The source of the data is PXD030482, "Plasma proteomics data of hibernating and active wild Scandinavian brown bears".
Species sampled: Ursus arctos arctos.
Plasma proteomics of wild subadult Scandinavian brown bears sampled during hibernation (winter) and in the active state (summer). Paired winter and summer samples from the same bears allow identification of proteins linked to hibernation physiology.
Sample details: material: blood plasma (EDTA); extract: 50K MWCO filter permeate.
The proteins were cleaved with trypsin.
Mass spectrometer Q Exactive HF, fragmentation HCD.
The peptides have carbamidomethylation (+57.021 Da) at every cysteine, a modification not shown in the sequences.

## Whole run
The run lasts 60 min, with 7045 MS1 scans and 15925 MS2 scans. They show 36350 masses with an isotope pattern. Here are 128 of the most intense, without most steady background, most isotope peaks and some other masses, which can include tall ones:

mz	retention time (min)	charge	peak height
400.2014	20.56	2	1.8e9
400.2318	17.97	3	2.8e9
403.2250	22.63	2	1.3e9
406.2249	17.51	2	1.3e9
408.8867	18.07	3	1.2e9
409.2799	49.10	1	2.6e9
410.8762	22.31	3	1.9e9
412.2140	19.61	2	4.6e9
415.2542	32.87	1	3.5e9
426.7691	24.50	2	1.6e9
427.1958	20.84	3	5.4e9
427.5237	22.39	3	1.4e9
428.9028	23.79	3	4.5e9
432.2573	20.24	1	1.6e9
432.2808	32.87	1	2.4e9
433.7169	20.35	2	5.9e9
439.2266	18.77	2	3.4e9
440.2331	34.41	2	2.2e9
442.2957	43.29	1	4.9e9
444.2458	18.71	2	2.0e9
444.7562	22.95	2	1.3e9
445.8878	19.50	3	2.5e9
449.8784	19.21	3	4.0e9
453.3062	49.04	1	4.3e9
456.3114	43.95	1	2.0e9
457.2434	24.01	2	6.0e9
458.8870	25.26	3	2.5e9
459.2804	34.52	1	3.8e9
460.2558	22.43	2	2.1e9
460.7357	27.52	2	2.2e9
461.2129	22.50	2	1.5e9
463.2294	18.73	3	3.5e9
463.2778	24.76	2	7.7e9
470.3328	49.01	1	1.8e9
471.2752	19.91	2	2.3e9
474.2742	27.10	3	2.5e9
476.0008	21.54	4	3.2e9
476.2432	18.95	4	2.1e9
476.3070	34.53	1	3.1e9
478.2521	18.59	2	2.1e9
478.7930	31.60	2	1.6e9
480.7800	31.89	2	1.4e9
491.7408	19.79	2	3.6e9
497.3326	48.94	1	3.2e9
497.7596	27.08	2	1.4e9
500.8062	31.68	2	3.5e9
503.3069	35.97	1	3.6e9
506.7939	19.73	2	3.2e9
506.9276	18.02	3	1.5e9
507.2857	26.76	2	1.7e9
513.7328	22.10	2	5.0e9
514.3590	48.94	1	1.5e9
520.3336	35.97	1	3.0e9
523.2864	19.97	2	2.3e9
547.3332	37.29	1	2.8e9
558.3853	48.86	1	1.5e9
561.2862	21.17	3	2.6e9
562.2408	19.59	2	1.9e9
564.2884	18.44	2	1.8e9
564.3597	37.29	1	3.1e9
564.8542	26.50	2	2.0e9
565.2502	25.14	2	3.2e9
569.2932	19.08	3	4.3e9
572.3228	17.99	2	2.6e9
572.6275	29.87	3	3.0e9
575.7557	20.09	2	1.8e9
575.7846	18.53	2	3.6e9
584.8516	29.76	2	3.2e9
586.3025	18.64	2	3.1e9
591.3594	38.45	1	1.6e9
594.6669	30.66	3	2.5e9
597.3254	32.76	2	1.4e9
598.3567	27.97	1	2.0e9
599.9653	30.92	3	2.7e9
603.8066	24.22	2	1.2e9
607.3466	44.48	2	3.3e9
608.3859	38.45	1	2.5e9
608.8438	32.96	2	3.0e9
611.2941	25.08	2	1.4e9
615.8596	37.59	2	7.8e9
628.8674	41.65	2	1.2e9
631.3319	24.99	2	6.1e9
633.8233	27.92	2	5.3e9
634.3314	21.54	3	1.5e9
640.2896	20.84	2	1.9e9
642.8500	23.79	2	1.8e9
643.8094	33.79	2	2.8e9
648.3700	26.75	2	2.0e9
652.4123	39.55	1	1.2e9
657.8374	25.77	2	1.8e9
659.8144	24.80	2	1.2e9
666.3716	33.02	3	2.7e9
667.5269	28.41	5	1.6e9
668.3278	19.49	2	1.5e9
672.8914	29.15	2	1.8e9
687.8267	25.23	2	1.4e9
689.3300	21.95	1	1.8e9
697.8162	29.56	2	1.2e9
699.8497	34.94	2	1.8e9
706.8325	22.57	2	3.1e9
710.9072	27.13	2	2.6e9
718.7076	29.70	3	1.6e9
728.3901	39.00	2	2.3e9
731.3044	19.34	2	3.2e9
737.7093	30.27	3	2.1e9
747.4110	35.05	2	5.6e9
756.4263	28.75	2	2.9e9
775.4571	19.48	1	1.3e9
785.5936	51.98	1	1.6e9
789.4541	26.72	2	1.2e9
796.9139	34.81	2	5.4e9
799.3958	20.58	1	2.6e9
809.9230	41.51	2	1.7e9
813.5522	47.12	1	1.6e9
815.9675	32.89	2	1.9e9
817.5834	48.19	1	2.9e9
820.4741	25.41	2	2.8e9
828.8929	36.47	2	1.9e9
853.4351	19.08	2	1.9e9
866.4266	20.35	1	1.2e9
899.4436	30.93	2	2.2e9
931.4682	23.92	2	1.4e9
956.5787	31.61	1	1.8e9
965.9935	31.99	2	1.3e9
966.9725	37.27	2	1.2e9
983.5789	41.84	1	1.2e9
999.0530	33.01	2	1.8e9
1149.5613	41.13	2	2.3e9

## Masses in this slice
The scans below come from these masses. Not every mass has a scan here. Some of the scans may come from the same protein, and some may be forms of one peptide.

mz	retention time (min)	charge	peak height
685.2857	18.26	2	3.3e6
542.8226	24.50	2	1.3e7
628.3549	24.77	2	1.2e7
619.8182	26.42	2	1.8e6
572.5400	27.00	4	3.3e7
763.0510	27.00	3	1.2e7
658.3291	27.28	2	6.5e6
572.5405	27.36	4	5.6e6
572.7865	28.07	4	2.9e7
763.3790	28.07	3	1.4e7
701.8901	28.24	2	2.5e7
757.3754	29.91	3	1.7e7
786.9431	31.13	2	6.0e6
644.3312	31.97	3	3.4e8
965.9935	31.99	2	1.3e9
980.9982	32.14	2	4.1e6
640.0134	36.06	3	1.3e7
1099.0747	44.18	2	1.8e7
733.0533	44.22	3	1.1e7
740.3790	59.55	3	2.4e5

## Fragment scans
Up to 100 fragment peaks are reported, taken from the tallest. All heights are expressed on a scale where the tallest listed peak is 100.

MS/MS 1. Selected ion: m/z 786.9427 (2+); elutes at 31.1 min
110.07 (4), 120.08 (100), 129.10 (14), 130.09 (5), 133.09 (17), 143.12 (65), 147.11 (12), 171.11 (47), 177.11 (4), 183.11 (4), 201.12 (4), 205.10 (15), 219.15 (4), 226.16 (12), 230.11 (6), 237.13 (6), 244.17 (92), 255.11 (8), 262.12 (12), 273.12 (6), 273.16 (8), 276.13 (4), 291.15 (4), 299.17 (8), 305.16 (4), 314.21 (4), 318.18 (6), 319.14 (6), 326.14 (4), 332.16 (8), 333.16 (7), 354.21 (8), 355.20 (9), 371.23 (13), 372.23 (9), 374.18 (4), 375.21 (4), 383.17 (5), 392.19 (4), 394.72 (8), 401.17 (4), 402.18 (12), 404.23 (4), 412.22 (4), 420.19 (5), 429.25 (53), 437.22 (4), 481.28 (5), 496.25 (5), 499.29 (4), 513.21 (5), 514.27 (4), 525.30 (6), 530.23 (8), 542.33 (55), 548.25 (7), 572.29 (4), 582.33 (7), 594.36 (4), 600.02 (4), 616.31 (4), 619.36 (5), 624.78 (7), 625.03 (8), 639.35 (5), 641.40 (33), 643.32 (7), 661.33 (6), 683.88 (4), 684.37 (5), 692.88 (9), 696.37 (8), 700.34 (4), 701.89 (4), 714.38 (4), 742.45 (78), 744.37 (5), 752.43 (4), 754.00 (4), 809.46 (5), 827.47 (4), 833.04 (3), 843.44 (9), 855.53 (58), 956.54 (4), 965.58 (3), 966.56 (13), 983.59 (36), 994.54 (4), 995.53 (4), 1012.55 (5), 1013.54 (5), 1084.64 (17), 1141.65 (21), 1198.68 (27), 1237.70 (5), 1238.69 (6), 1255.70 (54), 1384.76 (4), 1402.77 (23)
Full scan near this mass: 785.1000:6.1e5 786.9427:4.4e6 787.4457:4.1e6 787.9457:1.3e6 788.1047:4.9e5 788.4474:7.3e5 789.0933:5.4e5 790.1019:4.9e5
Call: AVFGGGTQLTVLGQPK 99%
Protein: Ig-like domain-containing protein (A0A452QAK1, Ursus americanus)
What each peak is: immonium F = 120.08 | y1-H2O = 129.10 | y1-NH3 = 130.09 | a2 = 143.12 | y1 = 147.11 | b2 = 171.11 | int(TV-H2O) = 183.11 | int(TV) = 201.12 | int(FG) = 205.10 | y2-H2O = 226.16 | int(TQ) = 230.11 | y2 = 244.17 | int(FGG) = 262.12 | int(GGGT) = 273.12 | int(LGQ) = 299.17 | b3 = 318.18 | int(FGGG) = 319.14 | y3-H2O = 354.21 | y3-NH3 = 355.20 | int(TVLG) = 371.23 | y3 = 372.23 | b4 = 375.21 | y4-NH3 = 412.22 | y4 = 429.25 | y5-NH3 = 525.30 | y5 = 542.33 | b7-H2O = 572.29 | y13-H2O++ = 619.36 | y6 = 641.40 | y14-H2O++ = 692.88 | b8-H2O = 700.34 | y14++ = 701.89 | y7 = 742.45 | y8 = 855.53 | y9-H2O = 965.58 | y9-NH3 = 966.56 | y9 = 983.59 | b11-H2O = 1013.54 | y10 = 1084.64 | y11 = 1141.65 | y12 = 1198.68 | y13-H2O = 1237.70 | y13-H2O isotope = 1238.69 | y13 = 1255.70 | y14-H2O = 1384.76 | y14 = 1402.77

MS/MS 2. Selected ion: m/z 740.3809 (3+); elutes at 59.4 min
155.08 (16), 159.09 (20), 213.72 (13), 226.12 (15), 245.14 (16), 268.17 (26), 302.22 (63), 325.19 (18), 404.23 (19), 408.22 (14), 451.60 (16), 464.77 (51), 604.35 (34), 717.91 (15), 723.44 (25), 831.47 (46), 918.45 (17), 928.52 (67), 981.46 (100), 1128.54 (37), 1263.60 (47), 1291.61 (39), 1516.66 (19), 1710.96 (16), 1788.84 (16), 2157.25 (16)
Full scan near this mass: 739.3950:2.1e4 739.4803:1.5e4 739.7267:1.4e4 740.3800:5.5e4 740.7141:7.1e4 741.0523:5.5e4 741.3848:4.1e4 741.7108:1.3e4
Call: ATLVCLVSDFYPGAVTVAWK + a sodium ion in place of a proton (+21.982 Da) (site open) 40%; or anything else 60%
Protein: Ig-like domain-containing protein (A0A452QAK1, Ursus americanus), if the peptide is right
What each peak is: b2-H2O = 155.08 | immonium W = 159.09 | int(PGA) = 226.12 | b3-H2O = 268.17 | int(PGAV) = 325.19 | y3 = 404.23 | y9++ = 464.77 | y5 = 604.35 | y8 = 831.47 | y9 = 928.52 | b9 = 981.46 | b10 = 1128.54 | a11 = 1263.60 | b11 = 1291.61

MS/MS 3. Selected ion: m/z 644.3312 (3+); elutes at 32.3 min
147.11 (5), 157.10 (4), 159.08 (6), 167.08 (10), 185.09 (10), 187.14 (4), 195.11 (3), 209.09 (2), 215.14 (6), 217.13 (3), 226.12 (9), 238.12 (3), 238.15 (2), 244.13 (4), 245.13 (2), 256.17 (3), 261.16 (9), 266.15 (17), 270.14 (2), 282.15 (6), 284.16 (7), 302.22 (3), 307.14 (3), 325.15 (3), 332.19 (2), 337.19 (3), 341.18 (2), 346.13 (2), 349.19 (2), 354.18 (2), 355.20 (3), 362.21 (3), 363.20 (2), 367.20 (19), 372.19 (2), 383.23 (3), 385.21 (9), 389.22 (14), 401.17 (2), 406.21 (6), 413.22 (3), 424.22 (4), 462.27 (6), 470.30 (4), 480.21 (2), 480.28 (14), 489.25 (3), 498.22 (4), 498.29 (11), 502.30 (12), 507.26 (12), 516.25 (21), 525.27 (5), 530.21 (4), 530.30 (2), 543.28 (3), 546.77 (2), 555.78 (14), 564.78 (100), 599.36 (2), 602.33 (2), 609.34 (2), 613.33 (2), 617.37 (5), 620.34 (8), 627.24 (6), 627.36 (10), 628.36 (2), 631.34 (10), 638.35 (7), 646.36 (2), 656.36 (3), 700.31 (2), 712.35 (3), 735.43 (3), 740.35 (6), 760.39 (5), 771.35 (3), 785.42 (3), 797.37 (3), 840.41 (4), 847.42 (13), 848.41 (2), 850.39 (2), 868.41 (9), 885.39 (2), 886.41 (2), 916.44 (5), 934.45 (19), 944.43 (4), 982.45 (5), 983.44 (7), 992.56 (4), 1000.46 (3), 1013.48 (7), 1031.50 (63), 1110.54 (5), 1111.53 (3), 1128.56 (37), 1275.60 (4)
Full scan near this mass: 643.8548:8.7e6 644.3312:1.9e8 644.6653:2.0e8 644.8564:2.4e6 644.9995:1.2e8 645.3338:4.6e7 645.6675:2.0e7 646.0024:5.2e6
Call: SAPSVTLFPPSSEELGANK 99%
Protein: a variant or close relative of Ig-like domain-containing protein (A0A452QAK1, Ursus americanus)
What each peak is: y1 = 147.11 | int(PS-CO) = 157.10 | b2 = 159.08 | int(PS-H2O) = 167.08 | int(PS) = 185.09 | int(TL-CO) = 187.14 | y4++ = 195.11 | int(TL) = 215.14 | int(FP-CO) = 217.13 | b3-H2O = 238.12 | y2-NH3 = 244.13 | int(FP) = 245.13 | y2 = 261.16 | int(PSV-H2O) = 266.15 | int(PPS) = 282.15 | int(PSV) = 284.16 | b4-H2O = 325.15 | y3 = 332.19 | int(SEE) = 346.13 | int(APSV) = 355.20 | int(TLF) = 362.21 | y4-NH3 = 372.19 | int(PSVT) = 385.21 | y4 = 389.22 | int(PSSE) = 401.17 | int(PPSSE) = 498.22 | int(PSVTL) = 498.29 | y5 = 502.30 | y10-H2O++ = 507.26 | y10++ = 516.25 | b6-H2O = 525.27 | int(PSSEE) = 530.21 | b6 = 543.28 | y11-H2O++ = 555.78 | y11++ = 564.78 | y6-H2O = 613.33 | y6 = 631.34 | b7-H2O = 638.35 | b7 = 656.36 | y7 = 760.39 | b8-H2O = 785.42 | y8 = 847.42 | y9-H2O = 916.44 | y9 = 934.45 | y10-H2O = 1013.48 | y10 = 1031.50 | y11-H2O = 1110.54 | y11-NH3 = 1111.53 | y11 = 1128.56

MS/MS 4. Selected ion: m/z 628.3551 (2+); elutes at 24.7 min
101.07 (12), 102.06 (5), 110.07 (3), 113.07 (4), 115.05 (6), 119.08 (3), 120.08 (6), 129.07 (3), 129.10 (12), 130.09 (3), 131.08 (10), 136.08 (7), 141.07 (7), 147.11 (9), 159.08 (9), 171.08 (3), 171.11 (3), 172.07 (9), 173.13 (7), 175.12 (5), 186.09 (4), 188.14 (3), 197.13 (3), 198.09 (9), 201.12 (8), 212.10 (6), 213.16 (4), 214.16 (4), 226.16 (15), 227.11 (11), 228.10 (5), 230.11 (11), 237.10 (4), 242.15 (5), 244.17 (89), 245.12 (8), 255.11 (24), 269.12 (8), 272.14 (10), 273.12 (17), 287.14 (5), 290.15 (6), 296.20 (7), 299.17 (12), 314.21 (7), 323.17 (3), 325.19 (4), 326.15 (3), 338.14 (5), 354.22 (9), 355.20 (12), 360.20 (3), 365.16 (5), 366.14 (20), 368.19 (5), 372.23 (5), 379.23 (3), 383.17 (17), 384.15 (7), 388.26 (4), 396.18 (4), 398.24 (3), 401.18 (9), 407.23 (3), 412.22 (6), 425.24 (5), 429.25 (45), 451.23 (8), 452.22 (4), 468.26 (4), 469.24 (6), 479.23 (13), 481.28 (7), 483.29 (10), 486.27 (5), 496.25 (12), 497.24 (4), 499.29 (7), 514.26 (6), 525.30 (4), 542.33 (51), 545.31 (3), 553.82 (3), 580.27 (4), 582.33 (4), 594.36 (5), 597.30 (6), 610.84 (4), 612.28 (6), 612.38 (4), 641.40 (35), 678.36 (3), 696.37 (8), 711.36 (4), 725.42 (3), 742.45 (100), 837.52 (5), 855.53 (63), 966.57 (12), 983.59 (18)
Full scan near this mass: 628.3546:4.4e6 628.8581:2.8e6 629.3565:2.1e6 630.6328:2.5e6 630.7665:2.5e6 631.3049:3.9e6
Compared with scan 1, the neutral mass is about 317.18 Da lighter. Shared peaks include that scan's y2, y3, y4, y5, y6, y7, y8 and y9.
Call: GGGTQLTVLGQPK 99%
Protein: Ig-like domain-containing protein (A0A452QAK1, Ursus americanus)
What each peak is: immonium Q = 101.07 | b2 = 115.05 | y1-H2O = 129.10 | y1-NH3 = 130.09 | int(GT-CO) = 131.08 | int(GT-H2O) = 141.07 | y1 = 147.11 | int(GT) = 159.08 | int(LG) = 171.11 | b3 = 172.07 | int(TV-CO) = 173.13 | int(GQ) = 186.09 | int(TV) = 201.12 | int(TQ-H2O) = 212.10 | int(VL) = 213.16 | int(QL-CO) = 214.16 | y2-H2O = 226.16 | int(TQ) = 230.11 | int(QL) = 242.15 | y2 = 244.17 | a4 = 245.12 | b4-H2O = 255.11 | int(GTQ-H2O) = 269.12 | b4 = 273.12 | int(GTQ) = 287.14 | int(LTV-H2O) = 296.20 | int(LGQ) = 299.17 | int(LTV) = 314.21 | y3-H2O = 354.22 | y3-NH3 = 355.20 | y3 = 372.23 | b5-H2O = 383.17 | b5-NH3 = 384.15 | int(VLGQ) = 398.24 | b5 = 401.18 | y4-NH3 = 412.22 | y4 = 429.25 | y9-H2O++ = 483.29 | a6 = 486.27 | b6-H2O = 496.25 | b6-NH3 = 497.24 | b6 = 514.26 | y5-NH3 = 525.30 | y5 = 542.33 | b7-H2O = 597.30 | y6 = 641.40 | b8-H2O = 696.37 | y7-NH3 = 725.42 | y7 = 742.45 | y8-H2O = 837.52 | y8 = 855.53 | y9-NH3 = 966.57 | y9 = 983.59

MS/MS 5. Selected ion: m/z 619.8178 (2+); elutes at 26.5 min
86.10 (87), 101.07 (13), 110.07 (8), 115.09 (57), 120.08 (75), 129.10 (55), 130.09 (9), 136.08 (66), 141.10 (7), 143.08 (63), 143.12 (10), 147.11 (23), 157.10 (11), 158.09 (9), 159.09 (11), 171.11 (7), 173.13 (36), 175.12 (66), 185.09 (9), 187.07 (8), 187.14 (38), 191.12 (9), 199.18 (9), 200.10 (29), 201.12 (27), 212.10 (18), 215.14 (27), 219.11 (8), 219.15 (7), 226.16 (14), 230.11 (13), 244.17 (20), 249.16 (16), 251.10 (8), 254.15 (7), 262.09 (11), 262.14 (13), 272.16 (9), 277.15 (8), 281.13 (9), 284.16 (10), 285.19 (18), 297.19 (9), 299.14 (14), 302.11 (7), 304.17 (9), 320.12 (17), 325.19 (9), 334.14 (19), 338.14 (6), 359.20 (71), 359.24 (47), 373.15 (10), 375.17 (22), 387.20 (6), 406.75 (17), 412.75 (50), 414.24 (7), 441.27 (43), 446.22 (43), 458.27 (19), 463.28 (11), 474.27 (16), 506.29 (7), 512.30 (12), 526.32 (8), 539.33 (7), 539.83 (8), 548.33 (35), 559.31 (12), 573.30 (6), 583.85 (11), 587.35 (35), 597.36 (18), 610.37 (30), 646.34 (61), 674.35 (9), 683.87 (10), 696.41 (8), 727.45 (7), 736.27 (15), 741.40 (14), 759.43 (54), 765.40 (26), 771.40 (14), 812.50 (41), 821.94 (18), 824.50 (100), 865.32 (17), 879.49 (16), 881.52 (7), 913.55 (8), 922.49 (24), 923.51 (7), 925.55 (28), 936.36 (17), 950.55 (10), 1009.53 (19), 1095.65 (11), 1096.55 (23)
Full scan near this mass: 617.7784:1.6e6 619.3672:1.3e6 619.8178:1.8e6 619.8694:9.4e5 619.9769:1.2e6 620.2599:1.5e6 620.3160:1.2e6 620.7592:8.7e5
Call: AASSYLSLSPDK 99%
Protein: Ig-like domain-containing protein (A0A452QAK1, Ursus americanus)
What each peak is: immonium L/I = 86.10 | a2 = 115.09 | y1-H2O = 129.10 | y1-NH3 = 130.09 | immonium Y = 136.08 | b2 = 143.08 | y1 = 147.11 | b3-H2O = 212.10 | b3 = 230.11 | y2 = 262.14 | b4-H2O = 299.14 | int(SSY-H2O) = 320.12 | int(SSY) = 338.14 | y3 = 359.20 | y4 = 446.22 | y5 = 559.31 | y6 = 646.34 | y7 = 759.43 | y8 = 922.49 | y9 = 1009.53 | y10 = 1096.55

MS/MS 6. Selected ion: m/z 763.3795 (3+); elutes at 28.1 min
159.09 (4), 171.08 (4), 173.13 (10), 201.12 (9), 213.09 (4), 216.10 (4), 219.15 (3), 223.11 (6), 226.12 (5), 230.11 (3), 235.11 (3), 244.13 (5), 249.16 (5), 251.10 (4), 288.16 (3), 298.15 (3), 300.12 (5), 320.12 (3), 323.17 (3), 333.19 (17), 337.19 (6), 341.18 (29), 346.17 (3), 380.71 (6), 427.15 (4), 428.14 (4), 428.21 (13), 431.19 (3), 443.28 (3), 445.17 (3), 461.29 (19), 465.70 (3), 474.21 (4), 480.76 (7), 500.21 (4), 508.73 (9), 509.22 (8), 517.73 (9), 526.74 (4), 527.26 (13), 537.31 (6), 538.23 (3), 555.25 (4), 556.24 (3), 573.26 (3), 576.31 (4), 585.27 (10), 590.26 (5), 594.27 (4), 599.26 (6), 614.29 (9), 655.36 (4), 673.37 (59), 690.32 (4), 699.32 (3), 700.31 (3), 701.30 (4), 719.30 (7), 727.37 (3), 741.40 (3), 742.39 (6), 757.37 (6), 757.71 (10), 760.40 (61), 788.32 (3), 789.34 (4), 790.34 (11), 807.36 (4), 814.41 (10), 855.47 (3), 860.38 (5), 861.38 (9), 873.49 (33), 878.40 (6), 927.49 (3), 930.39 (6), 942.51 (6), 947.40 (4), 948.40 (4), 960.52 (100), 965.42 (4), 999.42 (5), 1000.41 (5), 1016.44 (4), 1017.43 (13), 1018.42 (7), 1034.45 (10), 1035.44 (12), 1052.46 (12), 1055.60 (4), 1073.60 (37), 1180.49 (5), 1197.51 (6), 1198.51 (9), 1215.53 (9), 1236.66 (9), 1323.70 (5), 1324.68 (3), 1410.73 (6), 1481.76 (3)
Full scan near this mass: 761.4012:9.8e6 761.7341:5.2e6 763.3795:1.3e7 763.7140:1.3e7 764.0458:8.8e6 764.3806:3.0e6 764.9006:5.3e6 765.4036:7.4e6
Call: QSNN[Deamidated]KYAASSYLSLSPDKWK 55%; or QSN[Deamidated]NKYAASSYLSLSPDKWK 45%
Protein: Ig-like domain-containing protein (A0A452QAK1, Ursus americanus)
What each peak is for the first candidate: immonium W = 159.09 | int(LS-CO) = 173.13 | int(LS) = 201.12 | int(PD) = 213.09 | b2 = 216.10 | int(SY-CO) = 223.11 | int(AAS) = 230.11 | int(YA) = 235.11 | int(N[Deamidated]K) = 244.13 | int(SY) = 251.10 | int(SLS) = 288.16 | int(SPD) = 300.12 | y2 = 333.19 | y5++ = 337.19 | int(PDK) = 341.18 | y6++ = 380.71 | b4-H2O = 427.15 | b4-NH3 = 428.14 | int(SPDK) = 428.21 | b8-NH3++ = 431.19 | y3-H2O = 443.28 | b4 = 445.17 | y3 = 461.29 | b9-H2O++ = 474.21 | y8++ = 480.76 | b10-H2O++ = 517.73 | b10++ = 526.74 | int(PDKW) = 527.26 | y9++ = 537.31 | b5-H2O = 555.25 | b5 = 573.26 | y4 = 576.31 | b11-H2O++ = 599.26 | y5-H2O = 655.36 | y5 = 673.37 | b13-H2O++ = 699.32 | b6-NH3 = 719.30 | y6-H2O = 742.39 | p-H2O+++ = 757.37 | p-NH3+++ = 757.71 | y6 = 760.40 | b7-NH3 = 790.34 | b7 = 807.36 | y7-H2O = 855.47 | b8-H2O = 860.38 | b8-NH3 = 861.38 | y7 = 873.49 | b8 = 878.40 | y8-H2O = 942.51 | b9-NH3 = 948.40 | y8 = 960.52 | b10-H2O = 1034.45 | b10-NH3 = 1035.44 | b10 = 1052.46 | y9 = 1073.60 | b11-H2O = 1197.51 | b11 = 1215.53 | y10 = 1236.66 | y11 = 1323.70 | y12 = 1410.73 | y13 = 1481.76

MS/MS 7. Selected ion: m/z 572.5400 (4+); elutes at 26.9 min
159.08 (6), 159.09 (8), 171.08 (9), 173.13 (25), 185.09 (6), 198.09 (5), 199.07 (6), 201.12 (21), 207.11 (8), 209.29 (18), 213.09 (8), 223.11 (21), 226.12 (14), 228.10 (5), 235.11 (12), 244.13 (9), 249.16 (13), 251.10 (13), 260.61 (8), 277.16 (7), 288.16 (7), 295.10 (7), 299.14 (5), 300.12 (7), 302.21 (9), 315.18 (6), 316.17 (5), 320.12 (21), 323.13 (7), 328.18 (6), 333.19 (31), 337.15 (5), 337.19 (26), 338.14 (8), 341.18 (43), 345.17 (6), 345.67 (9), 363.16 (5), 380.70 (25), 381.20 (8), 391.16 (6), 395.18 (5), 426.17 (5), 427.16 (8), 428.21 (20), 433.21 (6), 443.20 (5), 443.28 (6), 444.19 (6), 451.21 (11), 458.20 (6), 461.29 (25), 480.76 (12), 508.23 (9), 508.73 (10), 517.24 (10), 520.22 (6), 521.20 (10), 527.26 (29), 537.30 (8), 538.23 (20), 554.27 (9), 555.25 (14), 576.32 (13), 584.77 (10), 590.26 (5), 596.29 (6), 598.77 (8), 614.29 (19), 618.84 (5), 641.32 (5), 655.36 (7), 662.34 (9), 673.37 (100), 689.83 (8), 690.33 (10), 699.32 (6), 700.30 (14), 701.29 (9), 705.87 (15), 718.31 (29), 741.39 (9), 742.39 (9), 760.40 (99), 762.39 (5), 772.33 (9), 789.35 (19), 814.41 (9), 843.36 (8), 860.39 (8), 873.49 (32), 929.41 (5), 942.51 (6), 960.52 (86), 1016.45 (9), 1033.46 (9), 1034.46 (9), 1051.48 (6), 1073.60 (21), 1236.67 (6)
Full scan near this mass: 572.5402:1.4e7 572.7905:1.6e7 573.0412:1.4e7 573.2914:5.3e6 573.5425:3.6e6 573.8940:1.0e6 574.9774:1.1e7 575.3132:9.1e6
Call: QSNNKYAASSYLSLSPDKWK 99%
Protein: Ig-like domain-containing protein (A0A452QAK1, Ursus americanus)
What each peak is: int(AS) = 159.08 | immonium W = 159.09 | int(LS-CO) = 173.13 | int(SP) = 185.09 | b2-H2O = 198.09 | b2-NH3 = 199.07 | int(LS) = 201.12 | int(YA-CO) = 207.11 | int(PD) = 213.09 | int(SY-CO) = 223.11 | int(YA) = 235.11 | int(DK) = 244.13 | int(YL-CO) = 249.16 | int(SY) = 251.10 | int(YL) = 277.16 | int(SLS) = 288.16 | int(SPD) = 300.12 | y2-H2O = 315.18 | y2-NH3 = 316.17 | int(SSY-H2O) = 320.12 | y5-H2O++ = 328.18 | y2 = 333.19 | y5++ = 337.19 | int(SSY) = 338.14 | int(PDK) = 341.18 | y6++ = 380.70 | b7-NH3++ = 395.18 | b4-H2O = 426.17 | b4-NH3 = 427.16 | int(SPDK) = 428.21 | y3-H2O = 443.28 | b4 = 444.19 | y3 = 461.29 | y8++ = 480.76 | b10-H2O++ = 517.24 | int(PDKW) = 527.26 | y9++ = 537.30 | b5-H2O = 554.27 | b5-NH3 = 555.25 | y4 = 576.32 | b11-H2O++ = 598.77 | y10++ = 618.84 | y5-H2O = 655.36 | y11++ = 662.34 | y5 = 673.37 | b13-NH3++ = 699.32 | y12++ = 705.87 | b6-NH3 = 718.31 | y13++ = 741.39 | y6-H2O = 742.39 | y6 = 760.40 | b7-NH3 = 789.35 | b8-NH3 = 860.39 | y7 = 873.49 | y8-H2O = 942.51 | y8 = 960.52 | b10-H2O = 1033.46 | b10-NH3 = 1034.46 | b10 = 1051.48 | y9 = 1073.60 | y10 = 1236.67

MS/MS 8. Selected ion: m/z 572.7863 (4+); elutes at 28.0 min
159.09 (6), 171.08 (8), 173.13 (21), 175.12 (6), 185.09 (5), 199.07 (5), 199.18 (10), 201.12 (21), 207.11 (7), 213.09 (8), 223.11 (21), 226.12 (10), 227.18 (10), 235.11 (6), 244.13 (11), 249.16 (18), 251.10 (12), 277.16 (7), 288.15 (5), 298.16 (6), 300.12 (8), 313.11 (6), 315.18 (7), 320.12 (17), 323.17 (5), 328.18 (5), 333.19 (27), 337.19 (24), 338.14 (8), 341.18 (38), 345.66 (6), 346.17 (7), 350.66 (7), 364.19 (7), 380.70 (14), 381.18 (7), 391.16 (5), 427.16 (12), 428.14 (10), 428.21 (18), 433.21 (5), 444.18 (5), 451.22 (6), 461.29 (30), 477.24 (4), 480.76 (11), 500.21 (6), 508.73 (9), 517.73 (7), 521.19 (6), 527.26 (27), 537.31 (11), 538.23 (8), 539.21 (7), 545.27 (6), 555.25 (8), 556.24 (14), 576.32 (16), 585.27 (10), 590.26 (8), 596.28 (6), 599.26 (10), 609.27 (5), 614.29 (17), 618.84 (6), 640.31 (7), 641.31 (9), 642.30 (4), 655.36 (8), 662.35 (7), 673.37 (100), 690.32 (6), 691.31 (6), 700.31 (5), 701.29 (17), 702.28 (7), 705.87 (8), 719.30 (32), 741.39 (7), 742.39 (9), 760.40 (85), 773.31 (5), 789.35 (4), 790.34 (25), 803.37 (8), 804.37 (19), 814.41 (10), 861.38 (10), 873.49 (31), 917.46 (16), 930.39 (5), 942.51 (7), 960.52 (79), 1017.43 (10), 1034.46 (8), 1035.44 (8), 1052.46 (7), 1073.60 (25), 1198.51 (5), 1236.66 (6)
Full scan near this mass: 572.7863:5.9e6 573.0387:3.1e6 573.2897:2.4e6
Relative to scan 7, this peptide measures about 0.99 Da heavier. Recurring here: that scan's y8++, y9, y9++, y10, y10++, y11++, y12++ and y13++. Shifted by that mass: that scan's b10 to 1052.46.
Call: QSNN[Deamidated]KYAASSYLSLSPDKWK 55%; or QSN[Deamidated]NKYAASSYLSLSPDKWK 40%
Protein: Ig-like domain-containing protein (A0A452QAK1, Ursus americanus)
What each peak is for the first candidate: immonium W = 159.09 | int(LS-CO) = 173.13 | int(SP) = 185.09 | b2-NH3 = 199.07 | int(LS) = 201.12 | int(YA-CO) = 207.11 | int(PD) = 213.09 | int(SY-CO) = 223.11 | int(YA) = 235.11 | int(N[Deamidated]K) = 244.13 | int(YL-CO) = 249.16 | int(SY) = 251.10 | int(YL) = 277.16 | int(SLS) = 288.15 | int(SPD) = 300.12 | b3-NH3 = 313.11 | y2-H2O = 315.18 | int(SSY-H2O) = 320.12 | y5-H2O++ = 328.18 | y2 = 333.19 | y5++ = 337.19 | int(SSY) = 338.14 | int(PDK) = 341.18 | int(SYL) = 364.19 | y6++ = 380.70 | b4-H2O = 427.16 | b4-NH3 = 428.14 | int(SPDK) = 428.21 | int(SSYL) = 451.22 | y3 = 461.29 | y8++ = 480.76 | b10-H2O++ = 517.73 | int(PDKW) = 527.26 | y9++ = 537.31 | b5-H2O = 555.25 | b5-NH3 = 556.24 | y4 = 576.32 | b11-H2O++ = 599.26 | y10++ = 618.84 | y5-H2O = 655.36 | y11++ = 662.35 | y5 = 673.37 | y12++ = 705.87 | b6-NH3 = 719.30 | y13++ = 741.39 | y6-H2O = 742.39 | y6 = 760.40 | b7-H2O = 789.35 | b7-NH3 = 790.34 | b8-NH3 = 861.38 | y7 = 873.49 | y8-H2O = 942.51 | y8 = 960.52 | b10-H2O = 1034.46 | b10-NH3 = 1035.44 | b10 = 1052.46 | y9 = 1073.60 | b11-NH3 = 1198.51 | y10 = 1236.66

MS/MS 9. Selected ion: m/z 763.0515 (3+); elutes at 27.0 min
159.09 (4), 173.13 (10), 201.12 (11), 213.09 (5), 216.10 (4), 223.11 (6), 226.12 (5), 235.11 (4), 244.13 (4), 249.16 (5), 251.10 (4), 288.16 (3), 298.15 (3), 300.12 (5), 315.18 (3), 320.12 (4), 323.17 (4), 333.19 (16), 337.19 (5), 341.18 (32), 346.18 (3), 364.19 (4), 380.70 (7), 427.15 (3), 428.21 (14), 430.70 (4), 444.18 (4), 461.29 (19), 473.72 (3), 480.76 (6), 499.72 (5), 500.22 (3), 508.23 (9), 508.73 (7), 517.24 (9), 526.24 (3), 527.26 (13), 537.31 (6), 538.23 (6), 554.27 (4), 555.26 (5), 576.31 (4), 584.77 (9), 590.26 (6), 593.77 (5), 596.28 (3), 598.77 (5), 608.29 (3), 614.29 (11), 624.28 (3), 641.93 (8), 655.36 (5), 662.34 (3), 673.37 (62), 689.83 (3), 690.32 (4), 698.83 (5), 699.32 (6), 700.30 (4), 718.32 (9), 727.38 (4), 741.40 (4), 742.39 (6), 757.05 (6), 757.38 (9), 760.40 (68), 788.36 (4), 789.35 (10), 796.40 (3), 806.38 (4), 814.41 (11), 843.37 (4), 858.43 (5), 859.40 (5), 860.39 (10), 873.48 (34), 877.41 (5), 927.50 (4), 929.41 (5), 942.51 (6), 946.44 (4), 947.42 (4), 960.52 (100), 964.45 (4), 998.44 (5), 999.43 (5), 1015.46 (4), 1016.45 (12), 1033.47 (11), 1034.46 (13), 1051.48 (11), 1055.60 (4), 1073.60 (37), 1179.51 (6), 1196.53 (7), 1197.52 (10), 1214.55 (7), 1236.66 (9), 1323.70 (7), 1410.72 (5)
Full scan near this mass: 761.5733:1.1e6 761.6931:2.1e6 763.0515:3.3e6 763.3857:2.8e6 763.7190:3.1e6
Same neutral mass as scan 7, at another charge and at about the same time. Recurring here: that scan's y6++, y7, y8, y8++, y9, y9++, y10 and y13++.
Call: QSNNKYAASSYLSLSPDKWK 99%
Protein: Ig-like domain-containing protein (A0A452QAK1, Ursus americanus)
What each peak is: immonium W = 159.09 | int(LS-CO) = 173.13 | int(LS) = 201.12 | int(PD) = 213.09 | b2 = 216.10 | int(SY-CO) = 223.11 | int(YA) = 235.11 | int(DK) = 244.13 | int(SY) = 251.10 | int(SLS) = 288.16 | int(SPD) = 300.12 | y2-H2O = 315.18 | y2 = 333.19 | y5++ = 337.19 | int(PDK) = 341.18 | int(SYL-H2O) = 346.18 | int(SYL) = 364.19 | y6++ = 380.70 | int(SPDK) = 428.21 | b8-NH3++ = 430.70 | b4 = 444.18 | y3 = 461.29 | b9-H2O++ = 473.72 | y8++ = 480.76 | b10-H2O++ = 517.24 | b10++ = 526.24 | int(PDKW) = 527.26 | y9++ = 537.31 | b5-H2O = 554.27 | b5-NH3 = 555.26 | y4 = 576.31 | b11-H2O++ = 598.77 | y5-H2O = 655.36 | y5 = 673.37 | b13-H2O++ = 698.83 | b13-NH3++ = 699.32 | b6-NH3 = 718.32 | y13++ = 741.40 | y6-H2O = 742.39 | p-H2O+++ = 757.05 | p-NH3+++ = 757.38 | y6 = 760.40 | b7-H2O = 788.36 | b7-NH3 = 789.35 | b7 = 806.38 | y15++ = 858.43 | b8-H2O = 859.40 | b8-NH3 = 860.39 | y7 = 873.48 | b8 = 877.41 | y8-H2O = 942.51 | b9-H2O = 946.44 | b9-NH3 = 947.42 | y8 = 960.52 | b9 = 964.45 | b10-H2O = 1033.47 | b10-NH3 = 1034.46 | b10 = 1051.48 | y9-H2O = 1055.60 | y9 = 1073.60 | b11-H2O = 1196.53 | b11-NH3 = 1197.52 | b11 = 1214.55 | y10 = 1236.66 | y11 = 1323.70 | y12 = 1410.72

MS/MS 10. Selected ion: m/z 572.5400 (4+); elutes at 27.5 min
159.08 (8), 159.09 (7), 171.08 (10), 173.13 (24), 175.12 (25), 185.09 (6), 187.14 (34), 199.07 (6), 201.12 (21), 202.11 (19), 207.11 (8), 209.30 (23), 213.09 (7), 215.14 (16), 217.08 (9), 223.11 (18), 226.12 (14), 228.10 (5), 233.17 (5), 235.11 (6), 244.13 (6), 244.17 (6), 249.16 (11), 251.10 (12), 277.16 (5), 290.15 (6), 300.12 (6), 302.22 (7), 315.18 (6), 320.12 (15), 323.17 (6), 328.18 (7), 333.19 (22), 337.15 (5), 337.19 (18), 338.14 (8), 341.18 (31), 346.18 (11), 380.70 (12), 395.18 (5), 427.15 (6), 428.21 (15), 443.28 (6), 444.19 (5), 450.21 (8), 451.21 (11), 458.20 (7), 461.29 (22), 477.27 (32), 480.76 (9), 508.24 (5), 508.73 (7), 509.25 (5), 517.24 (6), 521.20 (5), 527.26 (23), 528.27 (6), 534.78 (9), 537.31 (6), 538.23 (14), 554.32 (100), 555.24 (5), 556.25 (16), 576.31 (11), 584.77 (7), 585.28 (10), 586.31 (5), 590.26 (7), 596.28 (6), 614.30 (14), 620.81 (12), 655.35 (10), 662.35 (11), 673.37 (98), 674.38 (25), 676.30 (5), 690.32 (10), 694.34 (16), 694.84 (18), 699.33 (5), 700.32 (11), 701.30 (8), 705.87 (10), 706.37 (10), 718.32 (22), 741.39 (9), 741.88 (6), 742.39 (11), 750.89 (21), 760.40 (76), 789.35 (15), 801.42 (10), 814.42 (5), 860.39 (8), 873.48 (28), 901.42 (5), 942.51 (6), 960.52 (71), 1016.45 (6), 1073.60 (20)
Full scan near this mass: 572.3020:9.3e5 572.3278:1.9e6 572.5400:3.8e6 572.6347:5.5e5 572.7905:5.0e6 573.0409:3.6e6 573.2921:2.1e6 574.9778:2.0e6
The same precursor as scan 7. The peaks in common include that scan's y7, y8, y8++, y9, y9++, y11++, y12++ and y13++.
Call: QSNNKYAASSYLSLSPDKWK 99%
Protein: Ig-like domain-containing protein (A0A452QAK1, Ursus americanus)
What each peak is: immonium W = 159.09 | b2-NH3 = 199.07 | int(SPD) = 300.12 | y2-H2O = 315.18 | int(SSY-H2O) = 320.12 | y5-H2O++ = 328.18 | y2 = 333.19 | y5++ = 337.19 | int(SSY) = 338.14 | int(PDK) = 341.18 | y6++ = 380.70 | b7-NH3++ = 395.18 | b4-NH3 = 427.15 | int(SPDK) = 428.21 | y3-H2O = 443.28 | b4 = 444.19 | y3 = 461.29 | int(YLSL) = 477.27 | y8++ = 480.76 | b10-H2O++ = 517.24 | int(PDKW) = 527.26 | y9++ = 537.31 | y4 = 576.31 | y5-H2O = 655.35 | y11++ = 662.35 | y5 = 673.37 | b13-NH3++ = 699.33 | y12++ = 705.87 | y12++ isotope = 706.37 | b6-NH3 = 718.32 | y13++ = 741.39 | y6-H2O = 742.39 | y6 = 760.40 | b7-NH3 = 789.35 | b8-NH3 = 860.39 | y7 = 873.48 | y8-H2O = 942.51 | y8 = 960.52 | y9 = 1073.60

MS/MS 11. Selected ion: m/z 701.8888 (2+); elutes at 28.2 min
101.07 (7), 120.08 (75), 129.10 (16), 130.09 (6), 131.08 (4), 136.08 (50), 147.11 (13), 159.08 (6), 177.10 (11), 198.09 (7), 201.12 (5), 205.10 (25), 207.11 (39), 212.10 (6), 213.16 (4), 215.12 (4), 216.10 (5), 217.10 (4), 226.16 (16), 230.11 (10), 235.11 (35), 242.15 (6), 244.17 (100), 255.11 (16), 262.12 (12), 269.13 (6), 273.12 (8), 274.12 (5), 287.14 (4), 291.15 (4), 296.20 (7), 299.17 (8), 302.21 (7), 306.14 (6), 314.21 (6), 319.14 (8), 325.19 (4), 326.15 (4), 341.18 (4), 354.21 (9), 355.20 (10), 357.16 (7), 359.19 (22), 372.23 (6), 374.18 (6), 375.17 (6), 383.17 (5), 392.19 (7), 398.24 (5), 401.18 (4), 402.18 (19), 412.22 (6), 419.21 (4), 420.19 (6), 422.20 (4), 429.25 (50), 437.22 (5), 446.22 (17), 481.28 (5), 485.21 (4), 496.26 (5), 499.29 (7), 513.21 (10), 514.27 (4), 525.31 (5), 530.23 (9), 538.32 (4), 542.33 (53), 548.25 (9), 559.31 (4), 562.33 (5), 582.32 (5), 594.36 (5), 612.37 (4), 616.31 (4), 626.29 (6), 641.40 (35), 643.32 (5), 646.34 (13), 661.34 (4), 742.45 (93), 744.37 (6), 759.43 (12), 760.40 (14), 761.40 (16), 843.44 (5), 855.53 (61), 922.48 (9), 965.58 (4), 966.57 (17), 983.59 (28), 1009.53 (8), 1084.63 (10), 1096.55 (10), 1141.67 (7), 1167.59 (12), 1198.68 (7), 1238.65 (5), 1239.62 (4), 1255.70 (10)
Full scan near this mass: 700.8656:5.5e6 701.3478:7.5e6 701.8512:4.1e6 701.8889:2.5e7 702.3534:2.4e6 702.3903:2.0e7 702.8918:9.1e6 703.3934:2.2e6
Relative to scan 4, the neutral mass is about 147.07 Da heavier. The peaks in common include scan 4's y2, y3, y4, y5, y6, y7, y8 and y9. Shifted by that mass: that scan's b2 to 262.12 (b3 here), b3 to 319.14 (b4 here), b4 to 420.19 (b5 here), b5 to 548.25 (b6 here), b6 to 661.34 (b7 here).
Call: FGGGTQLTVLGQPK 99%
Protein: Ig-like domain-containing protein (A0A452QAK1, Ursus americanus)
What each peak is: immonium Q = 101.07 | immonium F = 120.08 | y1-H2O = 129.10 | y1-NH3 = 130.09 | int(GT-CO) = 131.08 | y1 = 147.11 | int(GT) = 159.08 | a2 = 177.10 | int(GGT-H2O) = 198.09 | int(TV) = 201.12 | b2 = 205.10 | int(TQ-H2O) = 212.10 | int(VL) = 213.16 | int(GGT) = 216.10 | y2-H2O = 226.16 | int(TQ) = 230.11 | int(QL) = 242.15 | y2 = 244.17 | b3 = 262.12 | int(GTQ-H2O) = 269.13 | int(GGGT) = 273.12 | int(GTQ) = 287.14 | a4 = 291.15 | int(LTV-H2O) = 296.20 | int(LGQ) = 299.17 | int(LTV) = 314.21 | b4 = 319.14 | y3-H2O = 354.21 | y3-NH3 = 355.20 | y3 = 372.23 | a5 = 392.19 | int(VLGQ) = 398.24 | b5-H2O = 402.18 | y4-NH3 = 412.22 | b5 = 420.19 | y4 = 429.25 | y5-NH3 = 525.31 | b6-H2O = 530.23 | y5 = 542.33 | b6 = 548.25 | y11-H2O++ = 562.33 | y6 = 641.40 | b7-H2O = 643.32 | b7 = 661.34 | y7 = 742.45 | b8-H2O = 744.37 | b9-H2O = 843.44 | y8 = 855.53 | y9-H2O = 965.58 | y9-NH3 = 966.57 | y9 = 983.59 | y11 = 1141.67 | y12 = 1198.68 | b13-H2O = 1238.65 | y13 = 1255.70

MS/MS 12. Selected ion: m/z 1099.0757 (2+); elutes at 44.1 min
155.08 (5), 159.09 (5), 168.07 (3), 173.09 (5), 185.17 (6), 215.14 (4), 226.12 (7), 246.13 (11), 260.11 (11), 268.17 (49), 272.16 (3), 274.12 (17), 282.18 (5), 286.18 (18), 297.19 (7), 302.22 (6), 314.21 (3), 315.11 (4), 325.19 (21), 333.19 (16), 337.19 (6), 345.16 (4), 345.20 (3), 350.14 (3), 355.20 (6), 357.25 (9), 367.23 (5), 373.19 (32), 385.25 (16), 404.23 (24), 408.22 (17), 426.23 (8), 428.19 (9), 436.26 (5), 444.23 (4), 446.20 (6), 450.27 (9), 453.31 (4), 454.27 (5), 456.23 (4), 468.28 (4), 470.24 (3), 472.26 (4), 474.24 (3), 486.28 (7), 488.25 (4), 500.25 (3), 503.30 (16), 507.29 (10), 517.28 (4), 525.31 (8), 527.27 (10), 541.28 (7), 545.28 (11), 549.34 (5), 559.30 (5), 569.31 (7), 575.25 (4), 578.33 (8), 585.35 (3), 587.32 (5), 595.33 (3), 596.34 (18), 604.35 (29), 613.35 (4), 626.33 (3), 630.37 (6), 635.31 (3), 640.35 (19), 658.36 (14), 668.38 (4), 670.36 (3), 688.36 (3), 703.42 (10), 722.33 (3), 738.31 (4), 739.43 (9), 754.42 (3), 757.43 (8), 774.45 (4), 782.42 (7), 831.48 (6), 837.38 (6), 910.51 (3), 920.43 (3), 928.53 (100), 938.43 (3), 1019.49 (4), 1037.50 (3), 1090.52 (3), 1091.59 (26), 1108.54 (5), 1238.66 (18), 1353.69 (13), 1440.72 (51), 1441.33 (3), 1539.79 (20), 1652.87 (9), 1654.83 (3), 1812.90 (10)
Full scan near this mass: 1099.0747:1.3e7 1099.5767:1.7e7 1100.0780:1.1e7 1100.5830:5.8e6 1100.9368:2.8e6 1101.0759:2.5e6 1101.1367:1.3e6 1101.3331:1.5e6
Call: ATLVCLVSDFYPGAVTVAWK 99%
Protein: Ig-like domain-containing protein (A0A452QAK1, Ursus americanus)
What each peak is: b2-H2O = 155.08 | immonium W = 159.09 | b2 = 173.09 | int(TL) = 215.14 | int(PGA) = 226.12 | int(CL-CO) = 246.13 | int(VC) = 260.11 | b3-H2O = 268.17 | int(AVT) = 272.16 | int(CL) = 274.12 | b3 = 286.18 | int(TLV) = 314.21 | int(PGAV) = 325.19 | y2 = 333.19 | int(SDF) = 350.14 | a4 = 357.25 | b4-H2O = 367.23 | int(LVC) = 373.19 | b4 = 385.25 | y3 = 404.23 | int(PGAVT) = 426.23 | int(VCLV) = 472.26 | int(TLVC) = 474.24 | y4-NH3 = 486.28 | y4 = 503.30 | a5 = 517.28 | int(PGAVTV) = 525.31 | b5-H2O = 527.27 | b5 = 545.28 | y5-NH3 = 587.32 | y5 = 604.35 | a6 = 630.37 | b6-H2O = 640.35 | b6 = 658.36 | y6 = 703.42 | b7-H2O = 739.43 | b7 = 757.43 | y7 = 774.45 | y8 = 831.48 | y9-H2O = 910.51 | y9 = 928.53 | y10 = 1091.59 | y11 = 1238.66 | y12 = 1353.69 | y13 = 1440.72 | y14 = 1539.79 | y15 = 1652.87 | y16 = 1812.90

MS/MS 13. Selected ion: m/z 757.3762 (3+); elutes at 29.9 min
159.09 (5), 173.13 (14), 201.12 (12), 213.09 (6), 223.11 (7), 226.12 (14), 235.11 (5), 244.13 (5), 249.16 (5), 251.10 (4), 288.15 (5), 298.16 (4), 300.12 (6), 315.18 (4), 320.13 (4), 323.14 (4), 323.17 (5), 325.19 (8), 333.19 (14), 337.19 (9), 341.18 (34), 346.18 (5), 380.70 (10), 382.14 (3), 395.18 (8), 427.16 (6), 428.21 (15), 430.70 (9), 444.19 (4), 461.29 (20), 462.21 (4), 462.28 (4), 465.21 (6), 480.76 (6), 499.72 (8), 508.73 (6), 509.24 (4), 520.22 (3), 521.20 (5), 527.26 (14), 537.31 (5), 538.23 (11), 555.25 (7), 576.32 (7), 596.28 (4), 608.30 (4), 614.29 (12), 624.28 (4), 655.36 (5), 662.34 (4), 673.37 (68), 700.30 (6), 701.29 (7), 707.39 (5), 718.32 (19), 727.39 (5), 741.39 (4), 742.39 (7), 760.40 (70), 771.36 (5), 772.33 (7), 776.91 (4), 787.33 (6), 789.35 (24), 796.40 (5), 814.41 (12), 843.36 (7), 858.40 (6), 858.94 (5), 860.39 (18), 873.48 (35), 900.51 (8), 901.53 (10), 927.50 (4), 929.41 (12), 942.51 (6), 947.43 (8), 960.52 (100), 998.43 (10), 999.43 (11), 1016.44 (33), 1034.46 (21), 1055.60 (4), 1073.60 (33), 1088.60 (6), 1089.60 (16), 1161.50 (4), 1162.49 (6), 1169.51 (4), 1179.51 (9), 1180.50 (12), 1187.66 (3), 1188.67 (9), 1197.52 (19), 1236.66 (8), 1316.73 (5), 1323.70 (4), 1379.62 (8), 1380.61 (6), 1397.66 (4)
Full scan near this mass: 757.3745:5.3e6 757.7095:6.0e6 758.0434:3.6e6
Compared with scan 7, this peptide measures about 17.02 Da lighter. The peaks in common include scan 7's y6++, y7, y8, y8++, y9, y9++, y10 and y13++. Shifted by that mass: scan 7's b4 to 427.16, b10 to 1034.46.
Call: [Gln->pyro-Glu]-QSNNKYAASSYLSLSPDKWK 99%
Protein: Ig-like domain-containing protein (A0A452QAK1, Ursus americanus)
What each peak is: immonium W = 159.09 | int(LS-CO) = 173.13 | int(LS) = 201.12 | int(PD) = 213.09 | int(SY-CO) = 223.11 | int(YA) = 235.11 | int(DK) = 244.13 | int(SY) = 251.10 | int(SLS) = 288.15 | int(SPD) = 300.12 | y2-H2O = 315.18 | y2 = 333.19 | y5++ = 337.19 | int(PDK) = 341.18 | y6++ = 380.70 | b7++ = 395.18 | b4 = 427.16 | int(SPDK) = 428.21 | b8++ = 430.70 | y3 = 461.29 | b9-H2O++ = 465.21 | y8++ = 480.76 | b10-H2O++ = 508.73 | a5 = 527.26 | y9++ = 537.31 | b5-NH3 = 538.23 | b5 = 555.25 | y4 = 576.32 | y5-H2O = 655.36 | y5 = 673.37 | b6-H2O = 700.30 | b6-NH3 = 701.29 | b6 = 718.32 | y13++ = 741.39 | y6-H2O = 742.39 | y6 = 760.40 | b7-NH3 = 772.33 | y14++ = 776.91 | b7 = 789.35 | b8-NH3 = 843.36 | b8 = 860.39 | y7 = 873.48 | b9-H2O = 929.41 | y8-H2O = 942.51 | b9 = 947.43 | y8 = 960.52 | b10-H2O = 1016.44 | b10 = 1034.46 | y9-H2O = 1055.60 | y9 = 1073.60 | b11-H2O = 1179.51 | b11-NH3 = 1180.50 | b11 = 1197.52 | y10 = 1236.66 | y11 = 1323.70 | b13-H2O = 1379.62 | b13-NH3 = 1380.61

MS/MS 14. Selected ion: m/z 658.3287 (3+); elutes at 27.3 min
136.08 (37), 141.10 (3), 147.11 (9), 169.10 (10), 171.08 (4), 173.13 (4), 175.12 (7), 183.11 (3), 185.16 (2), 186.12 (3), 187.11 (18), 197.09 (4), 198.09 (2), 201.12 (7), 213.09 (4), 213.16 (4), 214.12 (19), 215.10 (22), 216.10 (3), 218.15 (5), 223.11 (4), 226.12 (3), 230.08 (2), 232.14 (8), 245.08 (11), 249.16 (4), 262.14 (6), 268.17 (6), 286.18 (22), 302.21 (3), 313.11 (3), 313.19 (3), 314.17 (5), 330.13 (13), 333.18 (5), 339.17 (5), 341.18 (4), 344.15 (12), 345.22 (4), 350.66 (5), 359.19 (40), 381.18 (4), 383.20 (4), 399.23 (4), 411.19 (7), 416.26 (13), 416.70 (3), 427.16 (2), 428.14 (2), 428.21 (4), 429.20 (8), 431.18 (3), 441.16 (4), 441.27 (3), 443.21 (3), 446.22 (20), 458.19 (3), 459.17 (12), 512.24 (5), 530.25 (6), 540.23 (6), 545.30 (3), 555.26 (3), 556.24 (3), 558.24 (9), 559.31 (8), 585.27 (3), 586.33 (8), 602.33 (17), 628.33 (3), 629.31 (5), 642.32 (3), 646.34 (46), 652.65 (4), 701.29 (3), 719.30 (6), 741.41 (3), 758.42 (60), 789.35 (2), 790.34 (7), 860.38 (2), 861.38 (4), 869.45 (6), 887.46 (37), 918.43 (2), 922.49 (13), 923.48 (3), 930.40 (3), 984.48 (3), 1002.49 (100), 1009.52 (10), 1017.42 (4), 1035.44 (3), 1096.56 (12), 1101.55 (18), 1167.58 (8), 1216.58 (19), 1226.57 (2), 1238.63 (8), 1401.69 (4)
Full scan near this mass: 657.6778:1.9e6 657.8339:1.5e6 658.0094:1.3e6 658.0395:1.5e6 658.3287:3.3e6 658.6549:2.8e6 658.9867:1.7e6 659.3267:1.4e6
Compared with scan 7, the neutral mass is about 314.17 Da lighter. Shifted by that mass: scan 7's y5 to 359.19 (y3 here), y7 to 559.31 (y5 here), y8 to 646.34 (y6 here), y10 to 922.49 (y8 here).
Call: QSNNKYAASSYLSLSPDK 99%
Protein: Ig-like domain-containing protein (A0A452QAK1, Ursus americanus)
What each peak is: immonium Y = 136.08 | y1 = 147.11 | b2-H2O = 198.09 | y4-NH3++ = 215.10 | b2 = 216.10 | y2 = 262.14 | b3-NH3 = 313.11 | y3-H2O = 341.18 | y3 = 359.19 | b4-NH3 = 427.16 | y4-H2O = 428.21 | y4-NH3 = 429.20 | y4 = 446.22 | b5-NH3 = 555.26 | y5 = 559.31 | y6-H2O = 628.33 | y6-NH3 = 629.31 | y6 = 646.34 | p-NH3+++ = 652.65 | y7-H2O = 741.41 | b7-NH3 = 789.35 | b8-NH3 = 860.38 | y8 = 922.49 | y9 = 1009.52 | y10 = 1096.56 | y11 = 1167.58 | y12 = 1238.63 | y13 = 1401.69

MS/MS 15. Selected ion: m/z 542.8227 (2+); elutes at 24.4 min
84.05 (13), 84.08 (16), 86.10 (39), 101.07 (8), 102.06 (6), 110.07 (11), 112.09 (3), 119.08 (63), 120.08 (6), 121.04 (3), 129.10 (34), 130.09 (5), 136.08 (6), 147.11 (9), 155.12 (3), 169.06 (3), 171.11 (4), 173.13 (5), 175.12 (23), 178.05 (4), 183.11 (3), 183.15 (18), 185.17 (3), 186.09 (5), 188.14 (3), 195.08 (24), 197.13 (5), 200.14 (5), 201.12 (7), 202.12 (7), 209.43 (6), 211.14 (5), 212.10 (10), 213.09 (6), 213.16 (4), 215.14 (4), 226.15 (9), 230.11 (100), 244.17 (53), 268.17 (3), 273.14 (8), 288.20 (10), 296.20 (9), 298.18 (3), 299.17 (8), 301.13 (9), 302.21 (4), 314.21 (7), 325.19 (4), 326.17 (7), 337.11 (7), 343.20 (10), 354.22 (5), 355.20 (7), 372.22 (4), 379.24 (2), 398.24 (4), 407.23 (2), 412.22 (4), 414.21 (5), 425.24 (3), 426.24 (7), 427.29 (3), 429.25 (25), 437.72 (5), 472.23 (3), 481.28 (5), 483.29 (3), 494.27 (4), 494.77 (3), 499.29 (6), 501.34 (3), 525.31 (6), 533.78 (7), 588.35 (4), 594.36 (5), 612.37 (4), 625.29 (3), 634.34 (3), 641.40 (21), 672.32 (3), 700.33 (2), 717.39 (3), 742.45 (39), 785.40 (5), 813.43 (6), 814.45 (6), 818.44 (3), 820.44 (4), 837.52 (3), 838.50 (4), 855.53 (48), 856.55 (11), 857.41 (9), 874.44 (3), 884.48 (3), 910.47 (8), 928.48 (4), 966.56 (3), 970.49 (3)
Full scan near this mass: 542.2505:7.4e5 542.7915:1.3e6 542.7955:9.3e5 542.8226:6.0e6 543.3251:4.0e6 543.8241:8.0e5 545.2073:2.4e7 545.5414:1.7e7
Relative to scan 4, the neutral mass is about 171.06 Da lighter. The peaks in common include that scan's y1, y2, y3, y4, y6, y7 and y8. Moved by the same mass: scan 4's b5 to 230.11 (b2 here), b6 to 343.20 (b3 here).
Call: TQLTVLGQPK 99%
Protein: Ig-like domain-containing protein (A0A452QAK1, Ursus americanus)
What each peak is: immonium Q-NH3 = 84.05 | immonium K-NH3 = 84.08 | immonium L/I = 86.10 | immonium Q = 101.07 | y1-H2O = 129.10 | y1-NH3 = 130.09 | y1 = 147.11 | int(LG) = 171.11 | int(TV-CO) = 173.13 | int(TV-H2O) = 183.11 | int(VL-CO) = 185.17 | int(GQ) = 186.09 | int(LT-H2O) = 197.13 | int(TV) = 201.12 | a2 = 202.12 | b2-H2O = 212.10 | b2-NH3 = 213.09 | int(VL) = 213.16 | int(LT) = 215.14 | y2-H2O = 226.15 | b2 = 230.11 | y2 = 244.17 | int(LTV-H2O) = 296.20 | int(LGQ) = 299.17 | int(LTV) = 314.21 | b3-H2O = 325.19 | b3-NH3 = 326.17 | b3 = 343.20 | y3-H2O = 354.22 | y3-NH3 = 355.20 | y3 = 372.22 | int(VLGQ) = 398.24 | y4-NH3 = 412.22 | b4-H2O = 426.24 | int(LTVL) = 427.29 | y4 = 429.25 | y9-H2O++ = 483.29 | b5-H2O = 525.31 | y6 = 641.40 | y7 = 742.45 | y8-H2O = 837.52 | y8-NH3 = 838.50 | y8 = 855.53 | y9-NH3 = 966.56

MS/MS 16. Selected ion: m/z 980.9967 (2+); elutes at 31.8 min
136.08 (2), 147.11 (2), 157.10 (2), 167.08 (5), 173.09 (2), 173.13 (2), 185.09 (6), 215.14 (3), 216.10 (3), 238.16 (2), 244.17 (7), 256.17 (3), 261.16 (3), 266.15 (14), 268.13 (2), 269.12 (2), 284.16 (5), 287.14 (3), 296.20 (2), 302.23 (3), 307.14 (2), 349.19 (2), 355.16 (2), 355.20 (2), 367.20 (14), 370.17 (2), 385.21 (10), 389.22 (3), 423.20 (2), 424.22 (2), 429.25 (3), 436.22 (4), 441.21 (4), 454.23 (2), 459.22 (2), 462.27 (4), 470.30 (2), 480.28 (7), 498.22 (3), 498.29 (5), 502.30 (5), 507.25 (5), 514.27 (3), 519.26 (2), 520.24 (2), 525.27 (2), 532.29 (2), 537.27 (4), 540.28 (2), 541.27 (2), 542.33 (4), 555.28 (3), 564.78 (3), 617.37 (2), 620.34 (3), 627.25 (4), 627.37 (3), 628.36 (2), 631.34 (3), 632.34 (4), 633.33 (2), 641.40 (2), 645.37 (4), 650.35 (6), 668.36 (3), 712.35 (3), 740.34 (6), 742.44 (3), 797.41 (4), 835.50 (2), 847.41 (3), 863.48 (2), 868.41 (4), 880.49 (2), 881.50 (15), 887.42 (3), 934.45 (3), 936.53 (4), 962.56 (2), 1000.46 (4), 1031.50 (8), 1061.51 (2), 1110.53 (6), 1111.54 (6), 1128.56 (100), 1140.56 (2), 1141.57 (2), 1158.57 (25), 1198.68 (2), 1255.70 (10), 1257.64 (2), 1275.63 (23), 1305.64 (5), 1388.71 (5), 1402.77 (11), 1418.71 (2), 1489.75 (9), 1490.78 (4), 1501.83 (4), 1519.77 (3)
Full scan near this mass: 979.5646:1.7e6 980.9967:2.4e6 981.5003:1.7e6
Call: STPSVTLFPPSSEELGANK 95%
Protein: Ig-like domain-containing protein (A0A452QAK1, Ursus americanus)
What each peak is: y1 = 147.11 | y2 = 261.16 | int(PSV-H2O) = 266.15 | b3-H2O = 268.13 | int(PSV) = 284.16 | b4-H2O = 355.16 | int(TPSV) = 385.21 | y4 = 389.22 | b5-H2O = 454.23 | y9-NH3++ = 459.22 | int(PPSSE) = 498.22 | int(PSVTL) = 498.29 | y5 = 502.30 | y10-H2O++ = 507.25 | b6-H2O = 555.28 | y11++ = 564.78 | y6 = 631.34 | b7-H2O = 668.36 | y8 = 847.41 | y9 = 934.45 | y10 = 1031.50 | y11-H2O = 1110.53 | y11-NH3 = 1111.54 | y11 = 1128.56 | y12 = 1275.63 | y13 = 1388.71 | y14 = 1489.75

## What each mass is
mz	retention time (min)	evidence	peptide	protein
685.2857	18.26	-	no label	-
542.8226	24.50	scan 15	TQLTVLGQPK	Ig-like domain-containing protein (A0A452QAK1)
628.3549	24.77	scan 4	GGGTQLTVLGQPK	Ig-like domain-containing protein (A0A452QAK1)
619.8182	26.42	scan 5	AASSYLSLSPDK	Ig-like domain-containing protein (A0A452QAK1)
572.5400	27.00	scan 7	QSNNKYAASSYLSLSPDKWK	Ig-like domain-containing protein (A0A452QAK1)
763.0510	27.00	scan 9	QSNNKYAASSYLSLSPDKWK	Ig-like domain-containing protein (A0A452QAK1)
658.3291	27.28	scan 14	QSNNKYAASSYLSLSPDK	Ig-like domain-containing protein (A0A452QAK1)
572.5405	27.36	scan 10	QSNNKYAASSYLSLSPDKWK	Ig-like domain-containing protein (A0A452QAK1)
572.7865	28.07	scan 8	QSNN[Deamidated]KYAASSYLSLSPDKWK (site uncertain)	Ig-like domain-containing protein (A0A452QAK1)
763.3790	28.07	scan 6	QSNN[Deamidated]KYAASSYLSLSPDKWK (site uncertain)	Ig-like domain-containing protein (A0A452QAK1)
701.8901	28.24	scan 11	FGGGTQLTVLGQPK	Ig-like domain-containing protein (A0A452QAK1)
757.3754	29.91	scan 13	[Gln->pyro-Glu]-QSNNKYAASSYLSLSPDKWK	Ig-like domain-containing protein (A0A452QAK1)
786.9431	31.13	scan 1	AVFGGGTQLTVLGQPK	Ig-like domain-containing protein (A0A452QAK1)
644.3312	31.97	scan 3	SAPSVTLFPPSSEELGANK	a variant or close relative of Ig-like domain-containing protein (A0A452QAK1)
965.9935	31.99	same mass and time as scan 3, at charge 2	SAPSVTLFPPSSEELGANK	a variant or close relative of Ig-like domain-containing protein (A0A452QAK1)
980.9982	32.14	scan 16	STPSVTLFPPSSEELGANK	Ig-like domain-containing protein (A0A452QAK1)
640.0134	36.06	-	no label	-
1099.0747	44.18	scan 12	ATLVCLVSDFYPGAVTVAWK	Ig-like domain-containing protein (A0A452QAK1)
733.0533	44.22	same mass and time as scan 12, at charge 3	ATLVCLVSDFYPGAVTVAWK	Ig-like domain-containing protein (A0A452QAK1)
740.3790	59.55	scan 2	ATLVCLVSDFYPGAVTVAWK and a sodium ion in place of a proton (+21.982 Da), position not fixed by the fragments (only a guess)	Ig-like domain-containing protein (A0A452QAK1), if the peptide is right

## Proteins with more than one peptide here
- Scans 1, 3, 4, 5, 6, 7, 8, 9, 10, 11, 12, 13, 14, 15 and 16: 10 peptides of Ig-like domain-containing protein (A0A452QAK1, Ursus americanus) or of its close relatives. Scan 2 may belong here too.